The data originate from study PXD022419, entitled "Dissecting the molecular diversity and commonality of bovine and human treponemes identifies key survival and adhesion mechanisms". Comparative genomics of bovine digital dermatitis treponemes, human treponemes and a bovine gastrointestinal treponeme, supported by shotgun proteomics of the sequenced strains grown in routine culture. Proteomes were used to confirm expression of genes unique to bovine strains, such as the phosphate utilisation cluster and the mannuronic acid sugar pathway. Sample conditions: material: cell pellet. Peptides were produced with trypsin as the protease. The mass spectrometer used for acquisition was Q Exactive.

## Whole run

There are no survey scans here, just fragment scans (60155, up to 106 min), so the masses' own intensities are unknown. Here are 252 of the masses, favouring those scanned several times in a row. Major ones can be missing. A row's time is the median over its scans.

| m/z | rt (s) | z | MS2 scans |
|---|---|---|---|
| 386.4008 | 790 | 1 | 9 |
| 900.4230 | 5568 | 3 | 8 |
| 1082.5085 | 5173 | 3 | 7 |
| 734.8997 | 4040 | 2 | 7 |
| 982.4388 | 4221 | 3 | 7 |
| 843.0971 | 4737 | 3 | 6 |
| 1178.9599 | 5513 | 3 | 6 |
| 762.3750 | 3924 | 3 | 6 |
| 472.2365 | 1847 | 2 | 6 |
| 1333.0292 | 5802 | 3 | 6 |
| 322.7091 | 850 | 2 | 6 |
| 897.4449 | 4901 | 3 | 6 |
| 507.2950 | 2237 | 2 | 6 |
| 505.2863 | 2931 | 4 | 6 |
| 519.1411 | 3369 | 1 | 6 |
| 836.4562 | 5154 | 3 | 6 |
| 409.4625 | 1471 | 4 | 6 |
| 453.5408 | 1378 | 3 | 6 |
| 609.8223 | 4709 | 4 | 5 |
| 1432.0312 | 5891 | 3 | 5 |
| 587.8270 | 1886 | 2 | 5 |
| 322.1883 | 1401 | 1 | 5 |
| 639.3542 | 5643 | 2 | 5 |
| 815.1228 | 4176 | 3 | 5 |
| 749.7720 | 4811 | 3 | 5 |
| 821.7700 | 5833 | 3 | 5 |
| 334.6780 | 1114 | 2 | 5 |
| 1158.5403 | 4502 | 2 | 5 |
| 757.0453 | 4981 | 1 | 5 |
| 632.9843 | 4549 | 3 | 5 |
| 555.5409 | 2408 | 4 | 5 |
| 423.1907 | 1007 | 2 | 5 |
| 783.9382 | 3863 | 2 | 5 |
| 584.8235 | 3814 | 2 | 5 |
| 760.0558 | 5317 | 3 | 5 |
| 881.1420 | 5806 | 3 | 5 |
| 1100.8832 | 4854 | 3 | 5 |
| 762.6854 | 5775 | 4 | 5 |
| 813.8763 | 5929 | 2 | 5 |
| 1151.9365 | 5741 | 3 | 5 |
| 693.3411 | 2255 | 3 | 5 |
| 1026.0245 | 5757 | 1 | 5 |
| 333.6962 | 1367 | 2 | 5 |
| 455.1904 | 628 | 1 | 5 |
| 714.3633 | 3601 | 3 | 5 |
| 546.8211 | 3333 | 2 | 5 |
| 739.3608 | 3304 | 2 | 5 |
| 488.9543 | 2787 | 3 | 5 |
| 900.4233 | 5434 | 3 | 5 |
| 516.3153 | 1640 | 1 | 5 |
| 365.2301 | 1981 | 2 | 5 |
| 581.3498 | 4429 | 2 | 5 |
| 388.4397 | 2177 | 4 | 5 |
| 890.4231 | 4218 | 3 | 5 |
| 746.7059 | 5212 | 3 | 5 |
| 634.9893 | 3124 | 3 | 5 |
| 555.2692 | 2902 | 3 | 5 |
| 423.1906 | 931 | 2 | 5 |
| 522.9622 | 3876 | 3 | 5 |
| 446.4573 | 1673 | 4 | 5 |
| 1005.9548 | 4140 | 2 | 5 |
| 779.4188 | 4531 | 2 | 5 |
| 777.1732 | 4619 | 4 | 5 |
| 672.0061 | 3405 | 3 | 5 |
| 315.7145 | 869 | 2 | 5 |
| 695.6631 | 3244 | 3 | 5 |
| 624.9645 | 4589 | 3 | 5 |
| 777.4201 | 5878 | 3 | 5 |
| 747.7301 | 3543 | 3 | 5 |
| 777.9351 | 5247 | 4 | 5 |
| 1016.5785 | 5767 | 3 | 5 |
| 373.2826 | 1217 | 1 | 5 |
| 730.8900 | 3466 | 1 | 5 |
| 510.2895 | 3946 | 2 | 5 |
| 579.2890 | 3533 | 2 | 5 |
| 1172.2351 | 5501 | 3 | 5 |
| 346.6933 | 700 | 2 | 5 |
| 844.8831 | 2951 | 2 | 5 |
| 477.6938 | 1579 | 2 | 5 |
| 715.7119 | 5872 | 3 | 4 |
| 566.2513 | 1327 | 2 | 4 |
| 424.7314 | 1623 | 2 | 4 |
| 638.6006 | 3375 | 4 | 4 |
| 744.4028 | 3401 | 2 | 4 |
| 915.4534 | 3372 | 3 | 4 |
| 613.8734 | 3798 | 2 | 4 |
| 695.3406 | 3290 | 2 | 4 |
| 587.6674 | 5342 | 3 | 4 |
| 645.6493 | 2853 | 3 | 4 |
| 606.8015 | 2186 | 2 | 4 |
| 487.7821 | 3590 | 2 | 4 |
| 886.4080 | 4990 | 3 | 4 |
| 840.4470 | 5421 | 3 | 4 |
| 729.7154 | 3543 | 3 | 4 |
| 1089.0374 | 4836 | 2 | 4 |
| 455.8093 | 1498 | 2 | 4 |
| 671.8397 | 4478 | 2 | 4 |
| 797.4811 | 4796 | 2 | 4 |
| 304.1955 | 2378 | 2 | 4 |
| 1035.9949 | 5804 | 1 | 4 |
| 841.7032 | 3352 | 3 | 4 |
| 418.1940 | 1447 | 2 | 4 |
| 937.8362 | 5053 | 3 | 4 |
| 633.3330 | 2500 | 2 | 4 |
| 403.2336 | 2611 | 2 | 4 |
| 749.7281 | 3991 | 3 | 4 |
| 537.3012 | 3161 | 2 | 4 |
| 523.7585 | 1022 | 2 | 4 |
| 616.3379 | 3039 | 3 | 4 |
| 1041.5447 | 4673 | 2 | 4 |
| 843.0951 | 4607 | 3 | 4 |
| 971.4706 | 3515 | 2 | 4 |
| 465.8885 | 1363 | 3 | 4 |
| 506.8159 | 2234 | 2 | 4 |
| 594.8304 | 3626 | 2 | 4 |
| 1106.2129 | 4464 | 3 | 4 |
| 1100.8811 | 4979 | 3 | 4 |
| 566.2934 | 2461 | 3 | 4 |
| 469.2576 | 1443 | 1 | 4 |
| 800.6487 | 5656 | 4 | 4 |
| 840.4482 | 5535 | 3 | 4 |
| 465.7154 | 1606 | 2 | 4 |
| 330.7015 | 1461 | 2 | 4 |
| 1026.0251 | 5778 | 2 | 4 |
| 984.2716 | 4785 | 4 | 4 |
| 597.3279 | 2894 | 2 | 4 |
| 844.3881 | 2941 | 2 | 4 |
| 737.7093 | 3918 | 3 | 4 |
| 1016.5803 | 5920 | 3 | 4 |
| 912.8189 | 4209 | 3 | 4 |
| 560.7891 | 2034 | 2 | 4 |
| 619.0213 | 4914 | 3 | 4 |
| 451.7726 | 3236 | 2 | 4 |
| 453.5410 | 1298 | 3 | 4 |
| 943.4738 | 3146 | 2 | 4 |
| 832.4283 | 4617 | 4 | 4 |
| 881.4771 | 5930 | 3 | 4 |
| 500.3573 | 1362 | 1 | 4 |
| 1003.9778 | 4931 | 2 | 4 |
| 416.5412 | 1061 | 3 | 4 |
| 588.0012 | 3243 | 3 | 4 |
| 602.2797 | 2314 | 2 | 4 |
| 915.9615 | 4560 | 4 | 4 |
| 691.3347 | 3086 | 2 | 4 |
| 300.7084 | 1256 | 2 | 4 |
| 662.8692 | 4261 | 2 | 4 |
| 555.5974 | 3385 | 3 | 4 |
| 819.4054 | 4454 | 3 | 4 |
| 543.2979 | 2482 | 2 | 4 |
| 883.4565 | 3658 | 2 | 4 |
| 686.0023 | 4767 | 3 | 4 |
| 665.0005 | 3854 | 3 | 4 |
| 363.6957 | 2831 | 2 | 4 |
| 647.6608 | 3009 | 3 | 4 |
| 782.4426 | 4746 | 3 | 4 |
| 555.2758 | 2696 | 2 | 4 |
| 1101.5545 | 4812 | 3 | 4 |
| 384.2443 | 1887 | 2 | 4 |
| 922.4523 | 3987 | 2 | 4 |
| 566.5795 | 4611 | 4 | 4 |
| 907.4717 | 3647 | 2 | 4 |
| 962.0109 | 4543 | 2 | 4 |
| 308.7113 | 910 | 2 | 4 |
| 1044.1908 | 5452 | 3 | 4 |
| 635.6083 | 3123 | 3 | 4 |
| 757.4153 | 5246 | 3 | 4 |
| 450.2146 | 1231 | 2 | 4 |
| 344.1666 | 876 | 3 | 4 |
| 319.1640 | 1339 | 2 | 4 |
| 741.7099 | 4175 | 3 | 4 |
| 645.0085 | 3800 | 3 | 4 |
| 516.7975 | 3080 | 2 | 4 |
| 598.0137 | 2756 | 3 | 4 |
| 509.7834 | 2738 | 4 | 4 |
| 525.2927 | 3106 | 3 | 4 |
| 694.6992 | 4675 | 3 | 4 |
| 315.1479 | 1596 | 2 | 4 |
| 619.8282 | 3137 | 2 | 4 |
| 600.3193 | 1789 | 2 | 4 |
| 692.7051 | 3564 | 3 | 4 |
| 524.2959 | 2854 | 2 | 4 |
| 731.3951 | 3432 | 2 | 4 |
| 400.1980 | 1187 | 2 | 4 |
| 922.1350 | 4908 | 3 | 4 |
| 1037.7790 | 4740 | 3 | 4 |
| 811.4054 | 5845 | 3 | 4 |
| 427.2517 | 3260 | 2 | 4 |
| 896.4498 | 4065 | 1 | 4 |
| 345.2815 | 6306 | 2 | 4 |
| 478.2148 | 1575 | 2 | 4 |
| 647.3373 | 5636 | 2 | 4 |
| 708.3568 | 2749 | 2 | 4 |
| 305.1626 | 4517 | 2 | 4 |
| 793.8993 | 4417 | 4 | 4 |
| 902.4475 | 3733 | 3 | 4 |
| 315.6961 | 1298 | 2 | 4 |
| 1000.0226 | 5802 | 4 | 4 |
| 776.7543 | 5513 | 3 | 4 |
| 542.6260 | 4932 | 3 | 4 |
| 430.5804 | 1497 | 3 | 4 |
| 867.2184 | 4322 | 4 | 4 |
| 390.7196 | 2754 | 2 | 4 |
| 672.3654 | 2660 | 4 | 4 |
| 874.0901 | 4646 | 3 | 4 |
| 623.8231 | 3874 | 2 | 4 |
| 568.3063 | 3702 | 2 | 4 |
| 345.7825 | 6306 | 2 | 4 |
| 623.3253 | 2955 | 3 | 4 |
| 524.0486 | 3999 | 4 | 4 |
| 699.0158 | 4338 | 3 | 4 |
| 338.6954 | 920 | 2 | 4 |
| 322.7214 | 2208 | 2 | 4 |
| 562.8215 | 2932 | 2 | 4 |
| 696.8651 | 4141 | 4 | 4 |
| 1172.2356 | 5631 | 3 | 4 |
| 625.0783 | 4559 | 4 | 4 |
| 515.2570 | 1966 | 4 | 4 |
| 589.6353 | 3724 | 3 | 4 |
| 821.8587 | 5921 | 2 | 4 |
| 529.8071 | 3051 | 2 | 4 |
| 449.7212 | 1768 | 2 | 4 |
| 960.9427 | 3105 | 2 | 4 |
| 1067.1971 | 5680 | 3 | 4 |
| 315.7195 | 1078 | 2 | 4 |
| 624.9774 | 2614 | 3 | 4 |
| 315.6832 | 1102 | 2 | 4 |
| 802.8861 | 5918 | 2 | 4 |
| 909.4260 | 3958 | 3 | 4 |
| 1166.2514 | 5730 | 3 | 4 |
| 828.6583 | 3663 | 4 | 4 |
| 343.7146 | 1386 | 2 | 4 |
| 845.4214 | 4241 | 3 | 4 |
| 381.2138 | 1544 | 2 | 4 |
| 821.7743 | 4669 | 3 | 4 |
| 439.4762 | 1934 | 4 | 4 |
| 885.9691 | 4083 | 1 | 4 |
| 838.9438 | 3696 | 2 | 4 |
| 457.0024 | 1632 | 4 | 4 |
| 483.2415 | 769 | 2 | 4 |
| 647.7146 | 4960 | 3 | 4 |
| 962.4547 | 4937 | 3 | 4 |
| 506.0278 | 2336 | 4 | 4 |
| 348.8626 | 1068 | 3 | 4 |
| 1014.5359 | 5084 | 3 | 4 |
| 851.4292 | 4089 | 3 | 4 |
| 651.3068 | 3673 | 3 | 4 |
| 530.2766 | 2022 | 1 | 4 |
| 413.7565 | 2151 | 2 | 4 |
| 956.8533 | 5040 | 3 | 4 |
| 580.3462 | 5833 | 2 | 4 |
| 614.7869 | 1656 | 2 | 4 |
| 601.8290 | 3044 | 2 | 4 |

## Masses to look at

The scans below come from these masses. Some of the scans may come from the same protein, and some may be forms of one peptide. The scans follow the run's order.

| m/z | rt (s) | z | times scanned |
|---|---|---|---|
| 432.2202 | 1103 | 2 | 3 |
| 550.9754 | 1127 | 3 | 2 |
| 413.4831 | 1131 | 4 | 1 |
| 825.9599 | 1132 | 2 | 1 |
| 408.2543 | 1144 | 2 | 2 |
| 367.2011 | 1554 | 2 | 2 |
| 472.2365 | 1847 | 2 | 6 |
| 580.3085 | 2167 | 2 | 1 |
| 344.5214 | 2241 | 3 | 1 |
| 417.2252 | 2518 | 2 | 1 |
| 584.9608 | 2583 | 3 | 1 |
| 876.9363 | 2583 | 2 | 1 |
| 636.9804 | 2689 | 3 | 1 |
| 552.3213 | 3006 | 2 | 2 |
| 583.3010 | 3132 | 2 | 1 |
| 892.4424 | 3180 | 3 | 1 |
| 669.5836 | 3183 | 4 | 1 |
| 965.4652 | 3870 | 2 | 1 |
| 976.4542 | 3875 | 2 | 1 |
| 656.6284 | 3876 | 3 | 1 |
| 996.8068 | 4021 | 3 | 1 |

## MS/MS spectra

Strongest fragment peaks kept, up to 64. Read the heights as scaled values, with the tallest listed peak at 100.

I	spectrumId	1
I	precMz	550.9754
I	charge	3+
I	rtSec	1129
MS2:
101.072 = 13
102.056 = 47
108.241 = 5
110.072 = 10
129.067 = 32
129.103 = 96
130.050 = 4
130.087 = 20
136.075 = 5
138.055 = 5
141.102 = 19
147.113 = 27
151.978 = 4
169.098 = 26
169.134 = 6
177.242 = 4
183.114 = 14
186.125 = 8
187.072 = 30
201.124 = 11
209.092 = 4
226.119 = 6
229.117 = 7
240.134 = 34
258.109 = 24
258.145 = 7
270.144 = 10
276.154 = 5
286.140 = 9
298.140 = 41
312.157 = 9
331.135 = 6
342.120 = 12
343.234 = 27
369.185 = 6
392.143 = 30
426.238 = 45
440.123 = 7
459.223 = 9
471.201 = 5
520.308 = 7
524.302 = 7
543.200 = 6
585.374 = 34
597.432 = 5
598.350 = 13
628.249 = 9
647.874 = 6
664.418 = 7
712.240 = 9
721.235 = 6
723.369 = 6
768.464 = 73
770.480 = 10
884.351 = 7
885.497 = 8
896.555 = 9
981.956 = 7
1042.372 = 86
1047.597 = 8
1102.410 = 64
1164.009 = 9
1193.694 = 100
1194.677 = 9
Potential peptides:
1. AGEVTPAEKPAEKPVK (almost certain)
Protein: Electron transport complex, RnfABCDGE type, G subunit (rnfG, A0A0B7GRV7, Treponema phagedenis)
Ion assignments: {"101.072": "a2", "102.056": "imm E", "129.067": "b2", "129.103": "y1-H2O", "130.087": "y1-NH3", "147.113": "y1", "258.109": "b3", "270.144": "int. TPA", "286.140": "int. GEV", "298.140": "int. PAE", "343.234": "y3", "426.238": "int. PAEK", "647.874": "y12 2+", "768.464": "y7", "896.555": "y8", "1193.694": "y11"}

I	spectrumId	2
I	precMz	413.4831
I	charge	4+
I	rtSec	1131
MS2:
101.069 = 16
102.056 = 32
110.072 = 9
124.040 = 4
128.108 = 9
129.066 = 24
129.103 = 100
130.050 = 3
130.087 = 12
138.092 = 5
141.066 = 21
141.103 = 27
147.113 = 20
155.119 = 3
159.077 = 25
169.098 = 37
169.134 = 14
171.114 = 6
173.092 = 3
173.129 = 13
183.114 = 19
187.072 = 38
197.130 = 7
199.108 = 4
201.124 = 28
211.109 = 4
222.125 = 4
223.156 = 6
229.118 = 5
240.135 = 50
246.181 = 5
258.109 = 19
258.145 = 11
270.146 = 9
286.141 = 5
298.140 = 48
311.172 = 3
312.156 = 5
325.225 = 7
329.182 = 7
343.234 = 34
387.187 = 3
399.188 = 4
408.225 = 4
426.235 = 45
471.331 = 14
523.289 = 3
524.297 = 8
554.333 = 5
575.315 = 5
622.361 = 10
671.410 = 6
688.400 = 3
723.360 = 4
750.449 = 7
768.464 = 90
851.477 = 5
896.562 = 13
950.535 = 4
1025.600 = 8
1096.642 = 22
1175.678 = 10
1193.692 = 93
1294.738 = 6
Same neutral mass as scan 1, in a different charge state and at about the same time. Recurring here: that scan's b2, b3, y1, y3, y7, y8 and y11.
Potential peptides:
1. AGEVTPAEKPAEKPVK (almost certain)
Protein: Electron transport complex, RnfABCDGE type, G subunit (rnfG, A0A0B7GRV7, Treponema phagedenis)
Ion assignments: {"101.069": "a2", "102.056": "imm E", "129.066": "b2", "129.103": "y1-H2O", "130.087": "y1-NH3", "147.113": "y1", "246.181": "y2", "258.109": "b3", "270.146": "int. TPA", "286.141": "int. GEV", "298.140": "int. PAE", "311.172": "int. AEK-H2O", "325.225": "y3-H2O", "329.182": "int. AEK", "343.234": "y3", "387.187": "int. GEVT", "399.188": "int. TPAE", "426.235": "int. PAEK", "471.331": "y4", "523.289": "int. PAEKP", "622.361": "int. PAEKPV", "671.410": "y6", "688.400": "y13-H2O 2+", "750.449": "y7-H2O", "768.464": "y7", "896.562": "y8", "1025.600": "y9", "1096.642": "y10", "1175.678": "y11-H2O", "1193.692": "y11", "1294.738": "y12"}

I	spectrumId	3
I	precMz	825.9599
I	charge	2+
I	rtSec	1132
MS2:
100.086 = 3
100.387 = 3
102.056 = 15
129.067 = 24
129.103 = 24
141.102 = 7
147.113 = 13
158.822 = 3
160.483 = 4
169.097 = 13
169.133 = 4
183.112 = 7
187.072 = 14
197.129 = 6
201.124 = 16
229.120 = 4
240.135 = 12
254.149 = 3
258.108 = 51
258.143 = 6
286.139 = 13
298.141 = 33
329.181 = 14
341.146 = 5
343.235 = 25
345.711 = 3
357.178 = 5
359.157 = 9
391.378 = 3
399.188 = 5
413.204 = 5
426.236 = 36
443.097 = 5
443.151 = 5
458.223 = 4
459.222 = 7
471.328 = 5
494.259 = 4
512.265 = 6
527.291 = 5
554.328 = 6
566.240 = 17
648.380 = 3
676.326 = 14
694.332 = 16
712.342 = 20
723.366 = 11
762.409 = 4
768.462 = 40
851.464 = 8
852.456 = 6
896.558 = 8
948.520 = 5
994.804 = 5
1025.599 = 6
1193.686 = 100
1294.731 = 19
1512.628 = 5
Same neutral mass as scan 1, at another charge and at about the same time. Shared peaks include scan 1's b2, b3, y1, y3, y7, y8 and y11.
Potential peptides:
1. AGEVTPAEKPAEKPVK (almost certain)
Protein: Electron transport complex, RnfABCDGE type, G subunit (rnfG, A0A0B7GRV7, Treponema phagedenis)
Ion assignments: {"102.056": "imm E", "129.067": "b2", "129.103": "y1-H2O", "141.102": "int. PA-CO", "147.113": "y1", "169.097": "int. PA", "169.133": "int. PV-CO", "183.112": "int. VT-H2O", "187.072": "int. GE", "197.129": "int. PV", "201.124": "int. VT", "229.120": "int. EV", "240.135": "int. EK-H2O", "258.108": "b3", "258.143": "int. EK", "286.139": "int. GEV", "298.141": "int. PAE", "329.181": "a4", "343.235": "y3", "357.178": "b4", "399.188": "int. TPAE", "426.236": "int. PAEK", "458.223": "b5", "471.328": "y4", "768.462": "y7", "896.558": "y8", "1025.599": "y9", "1193.686": "y11", "1294.731": "y12"}

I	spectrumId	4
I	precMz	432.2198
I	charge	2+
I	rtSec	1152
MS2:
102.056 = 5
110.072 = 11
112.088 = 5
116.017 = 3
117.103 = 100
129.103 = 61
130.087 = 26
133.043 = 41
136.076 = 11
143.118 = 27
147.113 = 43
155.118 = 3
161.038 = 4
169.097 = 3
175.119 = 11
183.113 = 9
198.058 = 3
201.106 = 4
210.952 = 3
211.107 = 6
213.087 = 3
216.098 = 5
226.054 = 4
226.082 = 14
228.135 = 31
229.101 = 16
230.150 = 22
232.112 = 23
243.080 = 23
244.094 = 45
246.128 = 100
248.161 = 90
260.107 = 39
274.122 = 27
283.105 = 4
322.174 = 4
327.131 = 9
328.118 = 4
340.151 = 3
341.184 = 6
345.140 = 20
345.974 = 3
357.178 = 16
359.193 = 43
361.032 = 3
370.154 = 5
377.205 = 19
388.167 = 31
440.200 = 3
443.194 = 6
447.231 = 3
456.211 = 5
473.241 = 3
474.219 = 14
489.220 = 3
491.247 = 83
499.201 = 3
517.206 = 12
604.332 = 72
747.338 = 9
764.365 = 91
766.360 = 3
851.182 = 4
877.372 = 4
Potential peptides:
1. VC[Carbamidomethyl]INETK (almost certain)
Protein: Electron transport complex, RnfABCDGE type, G subunit (rnfG, A0A0B7GRV7, Treponema phagedenis)
Ion assignments: {"102.056": "imm E", "129.103": "y1-H2O", "130.087": "y1-NH3", "133.043": "imm C(cam)", "147.113": "y1", "216.098": "int. NE-CO", "226.082": "int. NE-H2O", "228.135": "int. IN", "230.150": "y2-H2O", "232.112": "a2", "244.094": "int. NE", "246.128": "y4 2+", "248.161": "y2", "260.107": "b2", "274.122": "int. C[Carbamidomethyl]I", "327.131": "int. NET-H2O", "345.140": "int. NET", "357.178": "int. INE", "359.193": "y3-H2O", "377.205": "y3", "388.167": "int. C[Carbamidomethyl]IN", "473.241": "y4-H2O", "474.219": "y4-NH3", "491.247": "y4", "517.206": "int. C[Carbamidomethyl]INE", "604.332": "y5", "747.338": "y6-NH3", "764.365": "y6"}

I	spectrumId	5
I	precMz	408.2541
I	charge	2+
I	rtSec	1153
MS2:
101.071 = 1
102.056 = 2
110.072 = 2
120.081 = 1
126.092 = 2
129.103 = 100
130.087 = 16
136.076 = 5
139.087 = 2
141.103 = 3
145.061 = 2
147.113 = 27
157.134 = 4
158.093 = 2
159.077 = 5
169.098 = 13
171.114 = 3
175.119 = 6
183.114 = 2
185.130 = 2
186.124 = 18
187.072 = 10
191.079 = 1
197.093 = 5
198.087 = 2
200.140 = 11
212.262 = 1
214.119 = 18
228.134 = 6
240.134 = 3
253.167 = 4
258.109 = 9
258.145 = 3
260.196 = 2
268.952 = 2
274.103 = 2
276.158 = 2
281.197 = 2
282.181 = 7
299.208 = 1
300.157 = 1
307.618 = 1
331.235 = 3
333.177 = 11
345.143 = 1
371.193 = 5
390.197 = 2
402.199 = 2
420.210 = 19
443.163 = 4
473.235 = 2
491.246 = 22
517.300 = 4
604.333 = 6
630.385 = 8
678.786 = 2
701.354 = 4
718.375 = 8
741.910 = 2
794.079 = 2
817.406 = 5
Potential peptides:
1. GKIGEALK (more likely than not)
Protein: Electron transport complex, RnfABCDGE type, G subunit (rnfG, A0A0B7GRV7, Treponema phagedenis), if the peptide is right
Ion assignments: {"102.056": "imm E", "129.103": "y1-H2O", "130.087": "y1-NH3", "147.113": "y1", "169.098": "b2-NH3", "186.124": "b2", "258.109": "int. GEA", "260.196": "y2", "281.197": "b3-H2O", "282.181": "b3-NH3", "299.208": "b3", "300.157": "int. IGE", "331.235": "y3", "371.193": "int. IGEA", "517.300": "y5", "630.385": "y6"}
Another precursor seems to contribute: VNIASGEK (2+), giving b2 214.119, y2 276.158, y3 333.177, y4 420.210, y5 491.246, y6 604.333, y7 718.375

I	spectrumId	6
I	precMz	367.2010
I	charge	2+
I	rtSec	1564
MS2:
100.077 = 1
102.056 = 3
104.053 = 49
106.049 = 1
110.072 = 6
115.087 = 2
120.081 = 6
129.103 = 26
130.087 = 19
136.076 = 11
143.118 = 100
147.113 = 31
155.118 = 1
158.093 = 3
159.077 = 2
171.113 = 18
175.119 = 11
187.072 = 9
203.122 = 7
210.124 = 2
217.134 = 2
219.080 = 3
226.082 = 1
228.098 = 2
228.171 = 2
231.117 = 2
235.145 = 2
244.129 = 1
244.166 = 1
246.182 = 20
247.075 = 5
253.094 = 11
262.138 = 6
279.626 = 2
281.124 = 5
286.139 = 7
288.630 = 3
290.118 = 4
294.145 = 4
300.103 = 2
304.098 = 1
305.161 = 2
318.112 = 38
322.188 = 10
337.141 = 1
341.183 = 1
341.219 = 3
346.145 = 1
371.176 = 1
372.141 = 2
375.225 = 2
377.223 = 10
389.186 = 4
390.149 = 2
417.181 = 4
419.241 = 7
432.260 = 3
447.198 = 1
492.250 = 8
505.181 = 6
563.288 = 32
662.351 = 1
Potential peptides:
1. AVADMVK (almost certain)
Protein: Electron transport complex, RnfABCDGE type, G subunit (rnfG, A0A0B7GRV7, Treponema phagedenis)
Ion assignments: {"104.053": "imm M", "129.103": "y1-H2O", "130.087": "y1-NH3", "143.118": "a2", "147.113": "y1", "159.077": "int. AD-CO", "171.113": "b2", "187.072": "int. AD", "203.122": "int. MV-CO", "219.080": "int. DM-CO", "228.171": "y2-H2O", "231.117": "int. MV", "246.182": "y2", "247.075": "int. DM", "286.139": "int. VAD", "318.112": "int. ADM", "346.145": "int. DMV", "377.223": "y3", "417.181": "int. VADM", "492.250": "y4", "563.288": "y5", "662.351": "y6"}

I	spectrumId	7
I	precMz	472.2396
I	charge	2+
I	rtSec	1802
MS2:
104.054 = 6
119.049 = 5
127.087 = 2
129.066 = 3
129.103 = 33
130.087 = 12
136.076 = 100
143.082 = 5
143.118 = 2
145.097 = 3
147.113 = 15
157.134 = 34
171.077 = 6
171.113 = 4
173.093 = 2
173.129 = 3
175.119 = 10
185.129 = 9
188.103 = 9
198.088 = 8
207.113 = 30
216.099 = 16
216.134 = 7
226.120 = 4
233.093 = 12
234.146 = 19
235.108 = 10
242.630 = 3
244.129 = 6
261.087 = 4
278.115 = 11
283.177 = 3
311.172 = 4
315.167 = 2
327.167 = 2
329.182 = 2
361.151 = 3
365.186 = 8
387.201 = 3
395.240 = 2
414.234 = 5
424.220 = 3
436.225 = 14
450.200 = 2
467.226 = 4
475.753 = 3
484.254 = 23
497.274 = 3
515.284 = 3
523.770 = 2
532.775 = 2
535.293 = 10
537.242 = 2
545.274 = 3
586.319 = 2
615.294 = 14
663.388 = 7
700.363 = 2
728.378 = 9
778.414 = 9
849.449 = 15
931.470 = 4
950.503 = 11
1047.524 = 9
Potential peptides:
1. NTLMPPDR (almost certain)
Protein: Electron transport complex, RnfABCDGE type, G subunit (rnfG, A0A0B7GRV7, Treponema phagedenis)
Ion assignments: {"104.054": "imm M", "175.119": "y1", "188.103": "a2", "198.088": "b2-H2O", "216.099": "b2", "242.630": "y4 2+", "311.172": "b3-H2O", "329.182": "b3", "387.201": "y3", "467.226": "y4-NH3", "484.254": "y4", "615.294": "y5", "728.378": "y6"}
Another precursor seems to contribute: LAYNTADKVAMSK (3+), giving y1 147.113, b2 185.129, y2 234.146, y3 365.186, y4 436.225, y5 535.293, y6 663.388, y7 778.414, y8 849.449, y9 950.503

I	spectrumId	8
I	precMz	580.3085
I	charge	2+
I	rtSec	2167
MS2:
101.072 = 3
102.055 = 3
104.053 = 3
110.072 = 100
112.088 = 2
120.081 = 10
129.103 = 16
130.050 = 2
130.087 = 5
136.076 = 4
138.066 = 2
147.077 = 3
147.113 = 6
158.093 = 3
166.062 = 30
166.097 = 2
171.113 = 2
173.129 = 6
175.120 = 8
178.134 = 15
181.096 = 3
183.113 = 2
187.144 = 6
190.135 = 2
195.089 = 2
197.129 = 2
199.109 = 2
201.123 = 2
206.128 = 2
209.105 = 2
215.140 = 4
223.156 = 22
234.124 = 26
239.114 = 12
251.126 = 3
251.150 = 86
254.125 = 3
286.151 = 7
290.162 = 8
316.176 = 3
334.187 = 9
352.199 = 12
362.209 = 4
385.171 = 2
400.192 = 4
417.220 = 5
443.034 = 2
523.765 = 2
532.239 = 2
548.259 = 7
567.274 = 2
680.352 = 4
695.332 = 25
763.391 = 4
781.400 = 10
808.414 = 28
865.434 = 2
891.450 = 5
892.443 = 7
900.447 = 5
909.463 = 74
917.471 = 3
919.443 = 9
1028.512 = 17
Potential peptides:
1. LHTLFMNRQ (almost certain)
Protein: Electron transport complex, RnfABCDGE type, G subunit (rnfG, A0A0B7GRV7, Treponema phagedenis)
Ion assignments: {"101.072": "imm Q", "104.053": "imm M", "110.072": "imm H", "112.088": "imm R-NH3", "120.081": "imm F", "130.050": "y1-NH3", "147.077": "y1", "187.144": "int. TL-CO", "197.129": "int. TL-H2O", "215.140": "int. TL", "223.156": "a2", "239.114": "int. HT", "251.150": "b2", "286.151": "y2-NH3", "334.187": "b3-H2O", "352.199": "b3", "362.209": "int. TLF", "400.192": "y3-NH3", "417.220": "y3", "523.765": "y8 2+", "548.259": "y4", "695.332": "y5", "808.414": "y6", "891.450": "y7-H2O", "892.443": "y7-NH3", "909.463": "y7", "1028.512": "y8-H2O"}

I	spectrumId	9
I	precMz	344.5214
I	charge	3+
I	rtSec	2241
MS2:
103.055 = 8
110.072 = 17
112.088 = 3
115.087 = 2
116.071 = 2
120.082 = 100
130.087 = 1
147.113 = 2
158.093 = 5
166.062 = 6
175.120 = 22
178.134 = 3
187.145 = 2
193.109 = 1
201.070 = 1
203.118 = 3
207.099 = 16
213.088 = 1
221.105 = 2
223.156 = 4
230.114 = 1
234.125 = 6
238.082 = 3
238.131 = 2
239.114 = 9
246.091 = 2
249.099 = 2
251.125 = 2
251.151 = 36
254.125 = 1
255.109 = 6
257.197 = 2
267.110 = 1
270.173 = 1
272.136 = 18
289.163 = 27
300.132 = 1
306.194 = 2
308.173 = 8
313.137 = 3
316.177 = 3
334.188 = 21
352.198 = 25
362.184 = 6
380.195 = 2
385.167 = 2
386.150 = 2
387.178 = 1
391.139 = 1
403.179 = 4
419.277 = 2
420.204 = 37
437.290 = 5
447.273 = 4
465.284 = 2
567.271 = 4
Relative to scan 8, the neutral mass is about 128.06 Da lighter. The peaks in common include scan 8's b2 and b3. Moved by the same mass: scan 8's y3 to 289.163 (y2 here), y4 to 420.204 (y3 here), y5 to 567.271 (y4 here).
Potential peptides:
1. LHTLFMNR (almost certain)
Protein: Electron transport complex, RnfABCDGE type, G subunit (rnfG, A0A0B7GRV7, Treponema phagedenis)
Ion assignments: {"110.072": "imm H", "112.088": "imm R-NH3", "120.082": "imm F", "158.093": "y1-NH3", "175.120": "y1", "221.105": "int. HT-H2O", "223.156": "a2", "239.114": "int. HT", "246.091": "int. MN", "251.151": "b2", "272.136": "y2-NH3", "289.163": "y2", "334.188": "b3-H2O", "352.198": "b3", "403.179": "y3-NH3", "420.204": "y3", "437.290": "a4", "447.273": "b4-H2O", "465.284": "b4", "567.271": "y4"}

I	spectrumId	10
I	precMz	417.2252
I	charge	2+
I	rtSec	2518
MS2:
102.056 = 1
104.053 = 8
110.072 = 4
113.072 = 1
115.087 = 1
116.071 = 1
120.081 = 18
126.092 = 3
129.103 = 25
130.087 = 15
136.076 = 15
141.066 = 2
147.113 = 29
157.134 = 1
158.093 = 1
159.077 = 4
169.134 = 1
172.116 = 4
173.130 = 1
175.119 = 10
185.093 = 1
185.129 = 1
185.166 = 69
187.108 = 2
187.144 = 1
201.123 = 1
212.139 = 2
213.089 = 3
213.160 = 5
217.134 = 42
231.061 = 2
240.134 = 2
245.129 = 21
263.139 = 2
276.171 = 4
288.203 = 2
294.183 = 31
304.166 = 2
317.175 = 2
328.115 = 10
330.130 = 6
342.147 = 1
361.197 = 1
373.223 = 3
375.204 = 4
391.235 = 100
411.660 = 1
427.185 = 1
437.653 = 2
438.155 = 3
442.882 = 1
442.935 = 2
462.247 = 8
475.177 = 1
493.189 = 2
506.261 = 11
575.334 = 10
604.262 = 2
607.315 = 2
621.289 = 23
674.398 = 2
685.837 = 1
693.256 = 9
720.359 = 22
Potential peptides:
1. LVDDPFK (almost certain)
Protein: Electron transport complex, RnfABCDGE type, G subunit (rnfG, A0A0B7GRV7, Treponema phagedenis)
Ion assignments: {"120.081": "imm F", "129.103": "y1-H2O", "130.087": "y1-NH3", "147.113": "y1", "185.093": "int. DP-CO", "185.166": "a2", "213.089": "int. DP", "213.160": "b2", "217.134": "int. PF-CO", "231.061": "int. DD", "245.129": "int. PF", "276.171": "y2-H2O", "294.183": "y2", "328.115": "int. DDP", "330.130": "int. VDD", "373.223": "y3-H2O", "391.235": "y3", "427.185": "int. VDDP", "506.261": "y4", "604.262": "y5-NH3", "621.289": "y5", "720.359": "y6"}

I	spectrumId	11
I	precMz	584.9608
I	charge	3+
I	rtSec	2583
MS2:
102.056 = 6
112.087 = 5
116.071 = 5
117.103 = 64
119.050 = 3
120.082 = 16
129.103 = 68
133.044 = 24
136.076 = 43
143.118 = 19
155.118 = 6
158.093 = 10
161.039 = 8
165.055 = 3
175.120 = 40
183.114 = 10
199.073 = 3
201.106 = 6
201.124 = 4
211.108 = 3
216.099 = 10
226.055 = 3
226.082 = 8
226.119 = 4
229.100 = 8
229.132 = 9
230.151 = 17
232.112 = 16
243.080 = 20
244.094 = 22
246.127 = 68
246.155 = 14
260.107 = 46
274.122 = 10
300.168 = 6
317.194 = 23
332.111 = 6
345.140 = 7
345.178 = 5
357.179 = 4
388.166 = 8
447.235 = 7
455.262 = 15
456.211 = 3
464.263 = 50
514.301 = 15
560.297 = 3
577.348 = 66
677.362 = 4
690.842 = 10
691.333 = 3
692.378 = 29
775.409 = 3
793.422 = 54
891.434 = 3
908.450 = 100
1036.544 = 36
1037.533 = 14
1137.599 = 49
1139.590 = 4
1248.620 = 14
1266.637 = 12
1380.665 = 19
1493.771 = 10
Against scan 4, the neutral mass is about 889.44 Da heavier. Recurring here: scan 4's b2. Moved by the same mass, divided by the ion's charge: scan 4's y1 to 1036.544 (y9 here), y2 to 1137.599 (y10 here), y3 to 1266.637 (y11 here), y4 2+ to 690.842 (y12 2+ here), y5 to 1493.771 (y13 here).
Potential peptides:
1. VC[Carbamidomethyl]INETKDTDIFAAR (almost certain)
Protein: Electron transport complex, RnfABCDGE type, G subunit (rnfG, A0A0B7GRV7, Treponema phagedenis)
Ion assignments: {"102.056": "imm E", "112.087": "imm R-NH3", "120.082": "imm F", "133.044": "imm C(cam)", "158.093": "y1-NH3", "175.120": "y1", "216.099": "int. NE-CO", "226.082": "int. NE-H2O", "229.132": "y2-NH3", "230.151": "int. TK", "232.112": "a2", "244.094": "int. NE", "246.127": "int. C[Carbamidomethyl]I-CO", "246.155": "y2", "260.107": "b2", "274.122": "int. C[Carbamidomethyl]I", "300.168": "y3-NH3", "317.194": "y3", "332.111": "int. DTD", "345.140": "int. NET", "345.178": "int. TKD", "357.179": "int. INE", "388.166": "int. C[Carbamidomethyl]IN", "447.235": "y4-NH3", "464.263": "y4", "560.297": "y10-H2O 2+", "577.348": "y5", "690.842": "y12 2+", "692.378": "y6", "775.409": "y7-H2O", "793.422": "y7", "908.450": "y8", "1036.544": "y9", "1137.599": "y10", "1248.620": "y11-H2O", "1266.637": "y11", "1493.771": "y13"}

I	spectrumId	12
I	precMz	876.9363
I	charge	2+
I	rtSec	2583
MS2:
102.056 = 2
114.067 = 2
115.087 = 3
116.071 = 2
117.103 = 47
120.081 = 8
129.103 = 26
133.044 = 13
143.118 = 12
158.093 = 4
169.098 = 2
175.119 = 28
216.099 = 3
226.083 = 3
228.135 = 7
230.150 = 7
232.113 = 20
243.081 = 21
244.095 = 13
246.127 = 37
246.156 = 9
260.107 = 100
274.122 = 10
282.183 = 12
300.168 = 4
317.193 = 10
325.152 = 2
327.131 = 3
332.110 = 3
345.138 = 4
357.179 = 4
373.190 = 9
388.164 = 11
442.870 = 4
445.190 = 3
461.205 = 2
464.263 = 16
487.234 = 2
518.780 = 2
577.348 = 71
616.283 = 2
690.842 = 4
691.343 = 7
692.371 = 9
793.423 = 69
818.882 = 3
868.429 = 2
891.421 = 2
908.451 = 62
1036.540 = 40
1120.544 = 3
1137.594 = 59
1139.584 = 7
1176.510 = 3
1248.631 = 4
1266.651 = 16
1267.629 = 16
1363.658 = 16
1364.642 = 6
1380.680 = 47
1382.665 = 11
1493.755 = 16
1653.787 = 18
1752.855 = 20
Same neutral mass as scan 11, at another charge and at about the same time. Shared peaks include scan 11's y6, y7, y8, y9, y10, y11, y12 2+ and y13.
Potential peptides:
1. VC[Carbamidomethyl]INETKDTDIFAAR (almost certain)
Protein: Electron transport complex, RnfABCDGE type, G subunit (rnfG, A0A0B7GRV7, Treponema phagedenis)
Ion assignments: {"102.056": "imm E", "120.081": "imm F", "133.044": "imm C(cam)", "158.093": "y1-NH3", "175.119": "y1", "216.099": "int. NE-CO", "226.083": "int. NE-H2O", "228.135": "int. IN", "230.150": "int. TK", "232.113": "a2", "244.095": "int. NE", "246.127": "int. C[Carbamidomethyl]I-CO", "246.156": "y2", "260.107": "b2", "274.122": "int. C[Carbamidomethyl]I", "300.168": "y3-NH3", "317.193": "y3", "332.110": "int. DTD", "357.179": "int. INE", "373.190": "b3", "388.164": "int. C[Carbamidomethyl]IN", "445.190": "int. DTDI", "464.263": "y4", "487.234": "b4", "518.780": "y9 2+", "577.348": "y5", "616.283": "b5", "690.842": "y12 2+", "692.371": "y6", "793.423": "y7", "818.882": "y14-NH3 2+", "868.429": "precursor-NH3 2+", "891.421": "y8-NH3", "908.451": "y8", "1036.540": "y9", "1137.594": "y10", "1176.510": "b10", "1248.631": "y11-H2O", "1266.651": "y11", "1363.658": "y12-NH3", "1380.680": "y12", "1493.755": "y13", "1653.787": "y14", "1752.855": "precursor"}

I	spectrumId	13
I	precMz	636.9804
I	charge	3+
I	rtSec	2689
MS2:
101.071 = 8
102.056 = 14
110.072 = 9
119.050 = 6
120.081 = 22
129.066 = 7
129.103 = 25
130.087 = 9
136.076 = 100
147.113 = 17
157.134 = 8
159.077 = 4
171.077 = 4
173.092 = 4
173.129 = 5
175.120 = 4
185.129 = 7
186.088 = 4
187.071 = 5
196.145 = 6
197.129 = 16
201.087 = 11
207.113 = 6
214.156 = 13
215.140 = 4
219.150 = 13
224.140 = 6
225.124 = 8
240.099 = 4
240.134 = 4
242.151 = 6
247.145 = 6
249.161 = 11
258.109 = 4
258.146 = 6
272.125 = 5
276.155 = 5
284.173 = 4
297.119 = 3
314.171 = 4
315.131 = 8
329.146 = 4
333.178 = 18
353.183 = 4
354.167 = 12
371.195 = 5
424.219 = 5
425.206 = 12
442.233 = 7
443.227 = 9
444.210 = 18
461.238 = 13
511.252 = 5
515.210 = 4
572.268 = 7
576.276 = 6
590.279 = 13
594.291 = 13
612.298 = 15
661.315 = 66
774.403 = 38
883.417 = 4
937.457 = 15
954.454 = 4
Potential peptides:
1. QIEASTVGDAYIAEQGEK (almost certain)
Protein: Electron transport complex, RnfABCDGE type, G subunit (rnfG, A0A0B7GRV7, Treponema phagedenis)
Ion assignments: {"101.071": "a1", "102.056": "imm E", "129.103": "y1-H2O", "130.087": "y1-NH3", "136.076": "imm Y", "147.113": "y1", "157.134": "int. IA-CO", "159.077": "int. AS", "173.092": "int. EA-CO", "185.129": "int. IA", "186.088": "int. QG", "187.071": "int. DA", "201.087": "int. EA", "214.156": "a2", "224.140": "b2-H2O", "225.124": "b2-NH3", "240.099": "int. EQ-H2O", "242.151": "b2", "258.109": "int. EQ", "258.146": "y2-H2O", "272.125": "int. VGD", "276.155": "y2", "297.119": "int. EQG-H2O", "314.171": "int. IEA", "315.131": "int. EQG", "329.146": "int. AEQ", "333.178": "y3", "353.183": "b3-H2O", "354.167": "b3-NH3", "371.195": "b3", "424.219": "b4-H2O", "425.206": "b4-NH3", "442.233": "b4", "443.227": "y4-H2O", "444.210": "y4-NH3", "461.238": "y4", "511.252": "b5-H2O", "572.268": "y5-H2O", "590.279": "y5", "594.291": "y17 3+", "612.298": "b6-H2O", "661.315": "y6", "774.403": "y7", "883.417": "b9-H2O", "937.457": "y8", "954.454": "b10-H2O"}

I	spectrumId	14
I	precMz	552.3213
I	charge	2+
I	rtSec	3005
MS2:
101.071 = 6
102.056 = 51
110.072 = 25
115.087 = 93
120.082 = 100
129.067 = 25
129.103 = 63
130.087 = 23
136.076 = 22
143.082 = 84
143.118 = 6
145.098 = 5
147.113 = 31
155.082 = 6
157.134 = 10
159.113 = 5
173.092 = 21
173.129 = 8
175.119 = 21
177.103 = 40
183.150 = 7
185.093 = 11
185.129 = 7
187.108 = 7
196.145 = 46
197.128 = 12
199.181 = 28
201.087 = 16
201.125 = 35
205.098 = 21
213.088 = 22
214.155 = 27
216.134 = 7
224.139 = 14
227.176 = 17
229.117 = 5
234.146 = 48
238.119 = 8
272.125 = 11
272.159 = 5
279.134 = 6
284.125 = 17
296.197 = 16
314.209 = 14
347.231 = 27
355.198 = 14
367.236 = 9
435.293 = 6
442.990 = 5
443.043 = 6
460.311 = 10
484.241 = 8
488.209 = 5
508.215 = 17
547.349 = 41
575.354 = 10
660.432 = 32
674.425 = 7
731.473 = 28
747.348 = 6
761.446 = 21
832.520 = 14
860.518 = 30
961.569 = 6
Potential peptides:
1. AAETALSLLSK (almost certain)
Protein: CinA family protein (FUT82_12760, A0AAE6IUV8, Treponema phagedenis)
Ion assignments: {"102.056": "imm E", "115.087": "a2", "129.103": "y1-H2O", "130.087": "y1-NH3", "143.082": "b2", "147.113": "y1", "216.134": "y2-H2O", "234.146": "y2", "272.125": "b3", "272.159": "int. ALS", "296.197": "int. LSL-H2O", "314.209": "int. LSL", "347.231": "y3", "460.311": "y4", "547.349": "y5", "660.432": "y6", "731.473": "y7", "832.520": "y8", "961.569": "y9"}

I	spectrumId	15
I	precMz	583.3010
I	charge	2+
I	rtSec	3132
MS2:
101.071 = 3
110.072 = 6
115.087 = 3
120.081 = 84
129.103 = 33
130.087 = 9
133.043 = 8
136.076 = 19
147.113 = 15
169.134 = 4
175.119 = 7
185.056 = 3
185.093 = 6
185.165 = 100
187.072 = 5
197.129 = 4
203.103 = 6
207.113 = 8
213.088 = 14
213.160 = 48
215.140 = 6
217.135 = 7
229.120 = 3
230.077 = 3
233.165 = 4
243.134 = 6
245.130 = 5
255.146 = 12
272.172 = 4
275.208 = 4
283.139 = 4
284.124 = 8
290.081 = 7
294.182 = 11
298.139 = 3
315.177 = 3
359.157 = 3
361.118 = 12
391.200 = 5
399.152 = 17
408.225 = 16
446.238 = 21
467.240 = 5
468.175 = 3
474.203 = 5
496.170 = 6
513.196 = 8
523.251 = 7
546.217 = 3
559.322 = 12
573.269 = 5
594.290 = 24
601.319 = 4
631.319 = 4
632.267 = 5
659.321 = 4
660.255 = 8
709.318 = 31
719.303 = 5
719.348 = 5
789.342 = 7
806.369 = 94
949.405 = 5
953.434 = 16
Potential peptides:
1. VIFPDADNFK (almost certain)
Protein: Electron transport complex, RnfABCDGE type, G subunit (rnfG, A0A0B7GRV7, Treponema phagedenis)
Ion assignments: {"120.081": "imm F", "129.103": "y1-H2O", "130.087": "y1-NH3", "147.113": "y1", "185.093": "int. PD-CO", "185.165": "a2", "187.072": "int. DA", "213.088": "int. PD", "213.160": "b2", "217.135": "int. FP-CO", "230.077": "int. DN", "245.130": "int. FP", "284.124": "int. PDA", "294.182": "y2", "391.200": "y3-NH3", "399.152": "int. PDAD", "408.225": "y3", "513.196": "int. PDADN", "523.251": "y4", "594.290": "y5", "709.318": "y6", "789.342": "y7-NH3", "806.369": "y7", "953.434": "y8"}

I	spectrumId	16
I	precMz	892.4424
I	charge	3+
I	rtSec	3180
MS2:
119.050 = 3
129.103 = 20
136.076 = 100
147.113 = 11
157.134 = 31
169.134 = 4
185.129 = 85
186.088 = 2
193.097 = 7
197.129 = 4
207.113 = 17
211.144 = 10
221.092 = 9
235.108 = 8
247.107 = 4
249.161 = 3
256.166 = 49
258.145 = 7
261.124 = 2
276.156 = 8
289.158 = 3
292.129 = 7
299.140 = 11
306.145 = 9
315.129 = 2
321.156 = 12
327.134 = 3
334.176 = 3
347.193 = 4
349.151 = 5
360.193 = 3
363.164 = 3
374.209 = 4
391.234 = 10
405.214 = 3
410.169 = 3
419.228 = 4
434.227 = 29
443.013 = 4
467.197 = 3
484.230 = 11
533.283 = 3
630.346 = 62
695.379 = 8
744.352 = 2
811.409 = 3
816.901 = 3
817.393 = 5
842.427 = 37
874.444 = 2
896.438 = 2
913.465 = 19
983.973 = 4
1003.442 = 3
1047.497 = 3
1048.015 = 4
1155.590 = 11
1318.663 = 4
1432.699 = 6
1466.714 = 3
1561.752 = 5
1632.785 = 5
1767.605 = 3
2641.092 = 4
Potential peptides:
1. LAAYYGAGYLAENYGGKAPDPVSAEK (almost certain)
Protein: Electron transport complex, RnfABCDGE type, G subunit (rnfG, A0A0B7GRV7, Treponema phagedenis)
Ion assignments: {"129.103": "y1-H2O", "136.076": "imm Y", "147.113": "y1", "157.134": "a2", "169.134": "int. PV-CO", "185.129": "b2", "186.088": "int. GAG", "193.097": "int. YG-CO", "197.129": "int. PV", "207.113": "int. AY-CO", "221.092": "int. YG", "235.108": "int. AY", "256.166": "b3", "258.145": "y2-H2O", "276.156": "y2", "292.129": "int. YGA", "299.140": "int. YY-CO", "306.145": "int. AAY", "315.129": "int. AEN", "327.134": "int. YY", "334.176": "int. GYL", "347.193": "y3", "349.151": "int. YGAG", "391.234": "a4", "405.214": "int. AGYL", "419.228": "b4", "434.227": "y4", "630.346": "y6", "816.901": "y16 2+", "842.427": "y8", "896.438": "y9-NH3", "913.465": "y9", "1155.590": "y12", "1318.663": "y13", "1432.699": "y14", "1561.752": "y15", "1632.785": "y16"}

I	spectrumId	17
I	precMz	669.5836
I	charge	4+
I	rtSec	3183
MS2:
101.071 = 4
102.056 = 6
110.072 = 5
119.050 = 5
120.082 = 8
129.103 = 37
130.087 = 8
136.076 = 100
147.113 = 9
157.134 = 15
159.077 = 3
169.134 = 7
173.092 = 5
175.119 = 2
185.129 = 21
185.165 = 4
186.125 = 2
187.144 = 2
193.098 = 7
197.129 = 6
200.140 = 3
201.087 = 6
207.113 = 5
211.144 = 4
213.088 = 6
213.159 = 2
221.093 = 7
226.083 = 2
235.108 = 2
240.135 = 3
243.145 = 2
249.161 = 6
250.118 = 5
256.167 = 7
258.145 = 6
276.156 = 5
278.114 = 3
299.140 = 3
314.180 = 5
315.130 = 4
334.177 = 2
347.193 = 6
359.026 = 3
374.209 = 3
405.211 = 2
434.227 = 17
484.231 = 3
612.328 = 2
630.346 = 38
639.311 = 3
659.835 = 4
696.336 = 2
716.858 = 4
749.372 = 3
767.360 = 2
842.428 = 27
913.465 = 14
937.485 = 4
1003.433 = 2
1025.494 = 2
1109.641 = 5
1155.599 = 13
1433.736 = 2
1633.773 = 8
The same neutral mass as scan 16, in a different charge state and at about the same time. The peaks in common include scan 16's y1, y2, y3, y4, y6, y8, y9 and y12.
Potential peptides:
1. LAAYYGAGYLAENYGGKAPDPVSAEK (almost certain)
Protein: Electron transport complex, RnfABCDGE type, G subunit (rnfG, A0A0B7GRV7, Treponema phagedenis)
Ion assignments: {"102.056": "imm E", "129.103": "y1-H2O", "130.087": "y1-NH3", "136.076": "imm Y", "147.113": "y1", "157.134": "a2", "159.077": "int. SA", "169.134": "int. PV-CO", "173.092": "int. AE-CO", "185.129": "b2", "186.125": "int. GK", "193.098": "int. YG-CO", "197.129": "int. PV", "200.140": "int. KA", "201.087": "int. AE", "207.113": "int. AY-CO", "213.088": "int. PD", "221.093": "int. YG", "235.108": "int. AY", "243.145": "int. GGK", "250.118": "int. NY-CO", "256.167": "b3", "258.145": "y2-H2O", "276.156": "y2", "278.114": "int. NY", "314.180": "int. GGKA", "315.130": "int. AEN", "334.177": "int. GYL", "347.193": "y3", "405.211": "int. AGYL", "434.227": "y4", "630.346": "y6", "639.311": "b6", "659.835": "y13 2+", "716.858": "y14 2+", "842.428": "y8", "913.465": "y9", "1155.599": "y12"}

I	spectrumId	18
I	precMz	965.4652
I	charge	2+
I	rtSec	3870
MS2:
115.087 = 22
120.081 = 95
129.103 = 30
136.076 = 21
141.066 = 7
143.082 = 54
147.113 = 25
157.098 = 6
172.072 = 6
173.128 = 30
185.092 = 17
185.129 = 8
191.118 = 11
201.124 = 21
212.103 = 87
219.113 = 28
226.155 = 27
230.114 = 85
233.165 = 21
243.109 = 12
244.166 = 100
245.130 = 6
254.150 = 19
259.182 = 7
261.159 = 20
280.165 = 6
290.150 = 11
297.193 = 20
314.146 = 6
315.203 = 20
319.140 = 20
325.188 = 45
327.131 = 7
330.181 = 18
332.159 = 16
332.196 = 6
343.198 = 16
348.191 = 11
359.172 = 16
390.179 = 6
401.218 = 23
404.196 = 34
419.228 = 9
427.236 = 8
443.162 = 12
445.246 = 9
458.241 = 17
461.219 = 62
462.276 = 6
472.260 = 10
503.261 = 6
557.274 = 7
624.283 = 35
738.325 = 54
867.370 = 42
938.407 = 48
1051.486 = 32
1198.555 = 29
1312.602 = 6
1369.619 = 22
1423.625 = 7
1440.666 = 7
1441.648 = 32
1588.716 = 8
Potential peptides:
1. AASLFAGNFLAENYGC[Carbamidomethyl]PK (almost certain)
Protein: Electron transport complex, RnfABCDGE type, G subunit (rnfG, A0A0B7GRV7, Treponema phagedenis)
Ion assignments: {"115.087": "a2", "120.081": "imm F", "129.103": "y1-H2O", "136.076": "imm Y", "143.082": "b2", "147.113": "y1", "172.072": "int. GN", "173.128": "int. SL-CO", "185.129": "int. LA", "191.118": "int. FA-CO", "201.124": "int. SL", "212.103": "b3-H2O", "219.113": "int. FA", "226.155": "y2-H2O", "230.114": "b3", "233.165": "int. LF-CO", "243.109": "int. AGN", "244.166": "y2", "261.159": "int. LF", "315.203": "a4", "319.140": "int. GNF", "325.188": "b4-H2O", "330.181": "int. SLF-H2O", "332.196": "int. LFA", "343.198": "b4", "348.191": "int. SLF", "390.179": "int. FAGN", "404.196": "y3", "419.228": "int. ASLF", "461.219": "y4", "472.260": "b5-H2O", "624.283": "y5", "738.325": "y6", "867.370": "y7", "938.407": "y8", "1051.486": "y9", "1198.555": "y10", "1312.602": "y11", "1369.619": "y12", "1423.625": "y13-NH3", "1440.666": "y13"}

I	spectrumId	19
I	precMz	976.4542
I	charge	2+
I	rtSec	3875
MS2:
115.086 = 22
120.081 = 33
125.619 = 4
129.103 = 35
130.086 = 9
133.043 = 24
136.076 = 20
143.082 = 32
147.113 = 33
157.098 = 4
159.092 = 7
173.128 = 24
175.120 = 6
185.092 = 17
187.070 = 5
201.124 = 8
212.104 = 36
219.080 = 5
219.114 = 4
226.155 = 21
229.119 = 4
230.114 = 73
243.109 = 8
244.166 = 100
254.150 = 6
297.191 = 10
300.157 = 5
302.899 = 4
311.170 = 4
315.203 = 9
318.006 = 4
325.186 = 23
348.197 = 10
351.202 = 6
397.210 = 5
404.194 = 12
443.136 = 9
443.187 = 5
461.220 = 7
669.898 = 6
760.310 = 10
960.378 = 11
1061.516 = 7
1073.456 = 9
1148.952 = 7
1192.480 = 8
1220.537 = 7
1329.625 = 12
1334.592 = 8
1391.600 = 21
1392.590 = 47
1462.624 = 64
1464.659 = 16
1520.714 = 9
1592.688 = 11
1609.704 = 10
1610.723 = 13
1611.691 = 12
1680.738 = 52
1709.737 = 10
Relative to scan 18, this peptide measures about 21.98 Da heavier. Recurring here: scan 18's b2, b3, y1, y2, y3 and y4. Moved by the same mass: scan 18's y8 to 960.378, y9 to 1073.456, y10 to 1220.537, y11 to 1334.592, y12 to 1391.600.
Potential peptides:
1. AASLFAGNFLAENYGC[Carbamidomethyl]PK + a sodium ion in place of a proton (+21.982 Da) (site open) (highly likely)
Protein: Electron transport complex, RnfABCDGE type, G subunit (rnfG, A0A0B7GRV7, Treponema phagedenis)
Ion assignments: {"115.086": "a2", "120.081": "imm F", "129.103": "y1-H2O", "130.086": "y1-NH3", "133.043": "imm C(cam)", "136.076": "imm Y", "143.082": "b2", "147.113": "y1", "173.128": "int. SL-CO", "201.124": "int. SL", "212.104": "b3-H2O", "219.114": "int. FA", "226.155": "y2-H2O", "230.114": "b3", "243.109": "int. AGN", "244.166": "y2", "325.186": "b4-H2O", "404.194": "y3", "461.220": "y4", "960.378": "y8", "1073.456": "y9", "1220.537": "y10", "1334.592": "y11", "1391.600": "y12", "1462.624": "y13", "1592.688": "y14-NH3", "1609.704": "y14"}

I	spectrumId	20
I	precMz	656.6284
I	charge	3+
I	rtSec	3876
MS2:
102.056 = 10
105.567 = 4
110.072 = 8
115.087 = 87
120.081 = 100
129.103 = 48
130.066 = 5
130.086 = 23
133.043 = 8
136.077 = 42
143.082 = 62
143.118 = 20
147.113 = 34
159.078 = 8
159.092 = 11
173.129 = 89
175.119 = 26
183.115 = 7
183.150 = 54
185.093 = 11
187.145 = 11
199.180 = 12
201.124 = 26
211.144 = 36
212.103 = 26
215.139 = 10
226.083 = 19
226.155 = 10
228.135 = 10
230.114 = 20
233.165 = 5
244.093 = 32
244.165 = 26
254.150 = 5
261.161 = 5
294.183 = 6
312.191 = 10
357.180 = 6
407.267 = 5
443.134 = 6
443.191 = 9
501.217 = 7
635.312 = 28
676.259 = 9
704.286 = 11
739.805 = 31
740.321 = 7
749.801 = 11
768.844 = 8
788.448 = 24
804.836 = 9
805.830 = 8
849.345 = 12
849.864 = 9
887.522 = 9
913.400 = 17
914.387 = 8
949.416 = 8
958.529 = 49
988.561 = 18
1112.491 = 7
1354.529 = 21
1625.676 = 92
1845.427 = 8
Potential peptides:
1. AASLFAGNFLAENYGC[Carbamidomethyl]PK, carrying a calcium ion in place of two protons (+37.947 Da) at an undetermined site (about even)
Protein: Electron transport complex, RnfABCDGE type, G subunit (rnfG, A0A0B7GRV7, Treponema phagedenis), if the peptide is right
Ion assignments: {"115.087": "a2", "120.081": "imm F", "129.103": "y1-H2O", "130.086": "y1-NH3", "133.043": "imm C(cam)", "136.077": "imm Y", "143.082": "b2", "147.113": "y1", "159.078": "int. AS", "173.129": "int. SL-CO", "183.115": "int. SL-H2O", "201.124": "int. SL", "212.103": "b3-H2O", "226.155": "y2-H2O", "230.114": "b3", "233.165": "int. LF-CO", "244.165": "y2", "261.161": "int. LF", "704.286": "y12 2+", "739.805": "y13 2+", "804.836": "y14-NH3 2+", "913.400": "y16 2+", "1625.676": "y14"}

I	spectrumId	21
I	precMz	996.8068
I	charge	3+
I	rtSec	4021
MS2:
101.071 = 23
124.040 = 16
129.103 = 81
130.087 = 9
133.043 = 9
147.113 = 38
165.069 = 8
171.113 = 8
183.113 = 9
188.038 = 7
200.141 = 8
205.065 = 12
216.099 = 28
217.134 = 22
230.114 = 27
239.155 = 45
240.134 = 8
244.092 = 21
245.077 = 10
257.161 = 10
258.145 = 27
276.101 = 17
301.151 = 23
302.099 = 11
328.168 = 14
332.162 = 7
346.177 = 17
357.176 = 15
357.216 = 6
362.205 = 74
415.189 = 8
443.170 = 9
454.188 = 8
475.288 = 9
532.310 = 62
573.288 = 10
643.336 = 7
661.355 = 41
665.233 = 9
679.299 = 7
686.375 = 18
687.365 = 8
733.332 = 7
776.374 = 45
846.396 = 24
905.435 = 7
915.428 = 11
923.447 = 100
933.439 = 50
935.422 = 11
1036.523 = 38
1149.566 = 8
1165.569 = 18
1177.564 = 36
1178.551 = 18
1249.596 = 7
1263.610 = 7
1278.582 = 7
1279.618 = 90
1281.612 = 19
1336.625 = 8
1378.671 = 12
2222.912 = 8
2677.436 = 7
Potential peptides:
1. KLDESLC[Carbamidomethyl]SPFTGM[Oxidation]QVNELFDEGLSQK (almost certain)
Protein: Electron transport complex, RnfABCDGE type, G subunit (rnfG, A0A0B7GRV7, Treponema phagedenis)
Ion assignments: {"101.071": "imm Q", "129.103": "y1-H2O", "130.087": "y1-NH3", "133.043": "imm C(cam)", "147.113": "y1", "171.113": "int. GL", "205.065": "int. GM[Oxidation]", "216.099": "int. SQ", "244.092": "int. NE", "245.077": "int. DE", "257.161": "y2-H2O", "258.145": "y2-NH3", "276.101": "int. M[Oxidation]Q", "302.099": "int. DEG", "328.168": "int. PFT-H2O", "332.162": "int. SPF", "346.177": "int. PFT", "357.176": "int. NEL", "357.216": "b3", "362.205": "y3", "415.189": "b7-NH3 2+", "475.288": "y4", "532.310": "y5", "573.288": "b5", "643.336": "y6-H2O", "661.355": "y6", "686.375": "b6", "733.332": "b13-NH3 2+", "776.374": "y7", "846.396": "b7", "905.435": "y8-H2O", "915.428": "b8-H2O", "923.447": "y8", "933.439": "b8", "1036.523": "y9", "1149.566": "a10", "1165.569": "y10", "1177.564": "b10", "1278.582": "b11", "1279.618": "y11", "1378.671": "y12"}

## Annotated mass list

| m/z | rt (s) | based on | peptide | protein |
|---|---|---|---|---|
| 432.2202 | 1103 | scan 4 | VC[Carbamidomethyl]INETK | rnfG |
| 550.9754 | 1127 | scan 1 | AGEVTPAEKPAEKPVK | rnfG |
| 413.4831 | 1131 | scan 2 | AGEVTPAEKPAEKPVK | rnfG |
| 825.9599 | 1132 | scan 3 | AGEVTPAEKPAEKPVK | rnfG |
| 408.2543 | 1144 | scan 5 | GKIGEALK (uncertain) | rnfG, if the peptide is right |
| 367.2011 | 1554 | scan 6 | AVADMVK | rnfG |
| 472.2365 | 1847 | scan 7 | NTLMPPDR | rnfG |
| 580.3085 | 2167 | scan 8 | LHTLFMNRQ | rnfG |
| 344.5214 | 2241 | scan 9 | LHTLFMNR | rnfG |
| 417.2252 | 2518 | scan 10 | LVDDPFK | rnfG |
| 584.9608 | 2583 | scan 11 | VC[Carbamidomethyl]INETKDTDIFAAR | rnfG |
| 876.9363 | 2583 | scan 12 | VC[Carbamidomethyl]INETKDTDIFAAR | rnfG |
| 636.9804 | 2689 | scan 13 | QIEASTVGDAYIAEQGEK | rnfG |
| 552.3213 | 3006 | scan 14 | AAETALSLLSK | CinA family protein (A0AAE6IUV8) |
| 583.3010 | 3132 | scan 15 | VIFPDADNFK | rnfG |
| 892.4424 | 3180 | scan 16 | LAAYYGAGYLAENYGGKAPDPVSAEK | rnfG |
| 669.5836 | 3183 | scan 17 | LAAYYGAGYLAENYGGKAPDPVSAEK | rnfG |
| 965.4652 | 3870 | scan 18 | AASLFAGNFLAENYGC[Carbamidomethyl]PK | rnfG |
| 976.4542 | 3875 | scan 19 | AASLFAGNFLAENYGC[Carbamidomethyl]PK + a sodium ion in place of a proton (+21.982 Da) (site open) | rnfG |
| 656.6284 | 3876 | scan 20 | AASLFAGNFLAENYGC[Carbamidomethyl]PK with a calcium ion in place of two protons (+37.947 Da) (unlocalised) (only a guess) | rnfG, if the peptide is right |
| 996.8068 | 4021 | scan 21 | KLDESLC[Carbamidomethyl]SPFTGM[Oxidation]QVNELFDEGLSQK | rnfG |

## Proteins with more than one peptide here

- Scans 1, 2, 3, 4, 6, 7, 8, 9, 10, 11, 12, 13, 15, 16, 17, 18, 19 and 21: 13 peptides of Electron transport complex, RnfABCDGE type, G subunit (rnfG, A0A0B7GRV7, Treponema phagedenis). These scans cover residues 47-56, 65-82, 141-147, 164-212, 283-323 and 345-379 of its 379 residues. Scans 5 and 20 may belong here too.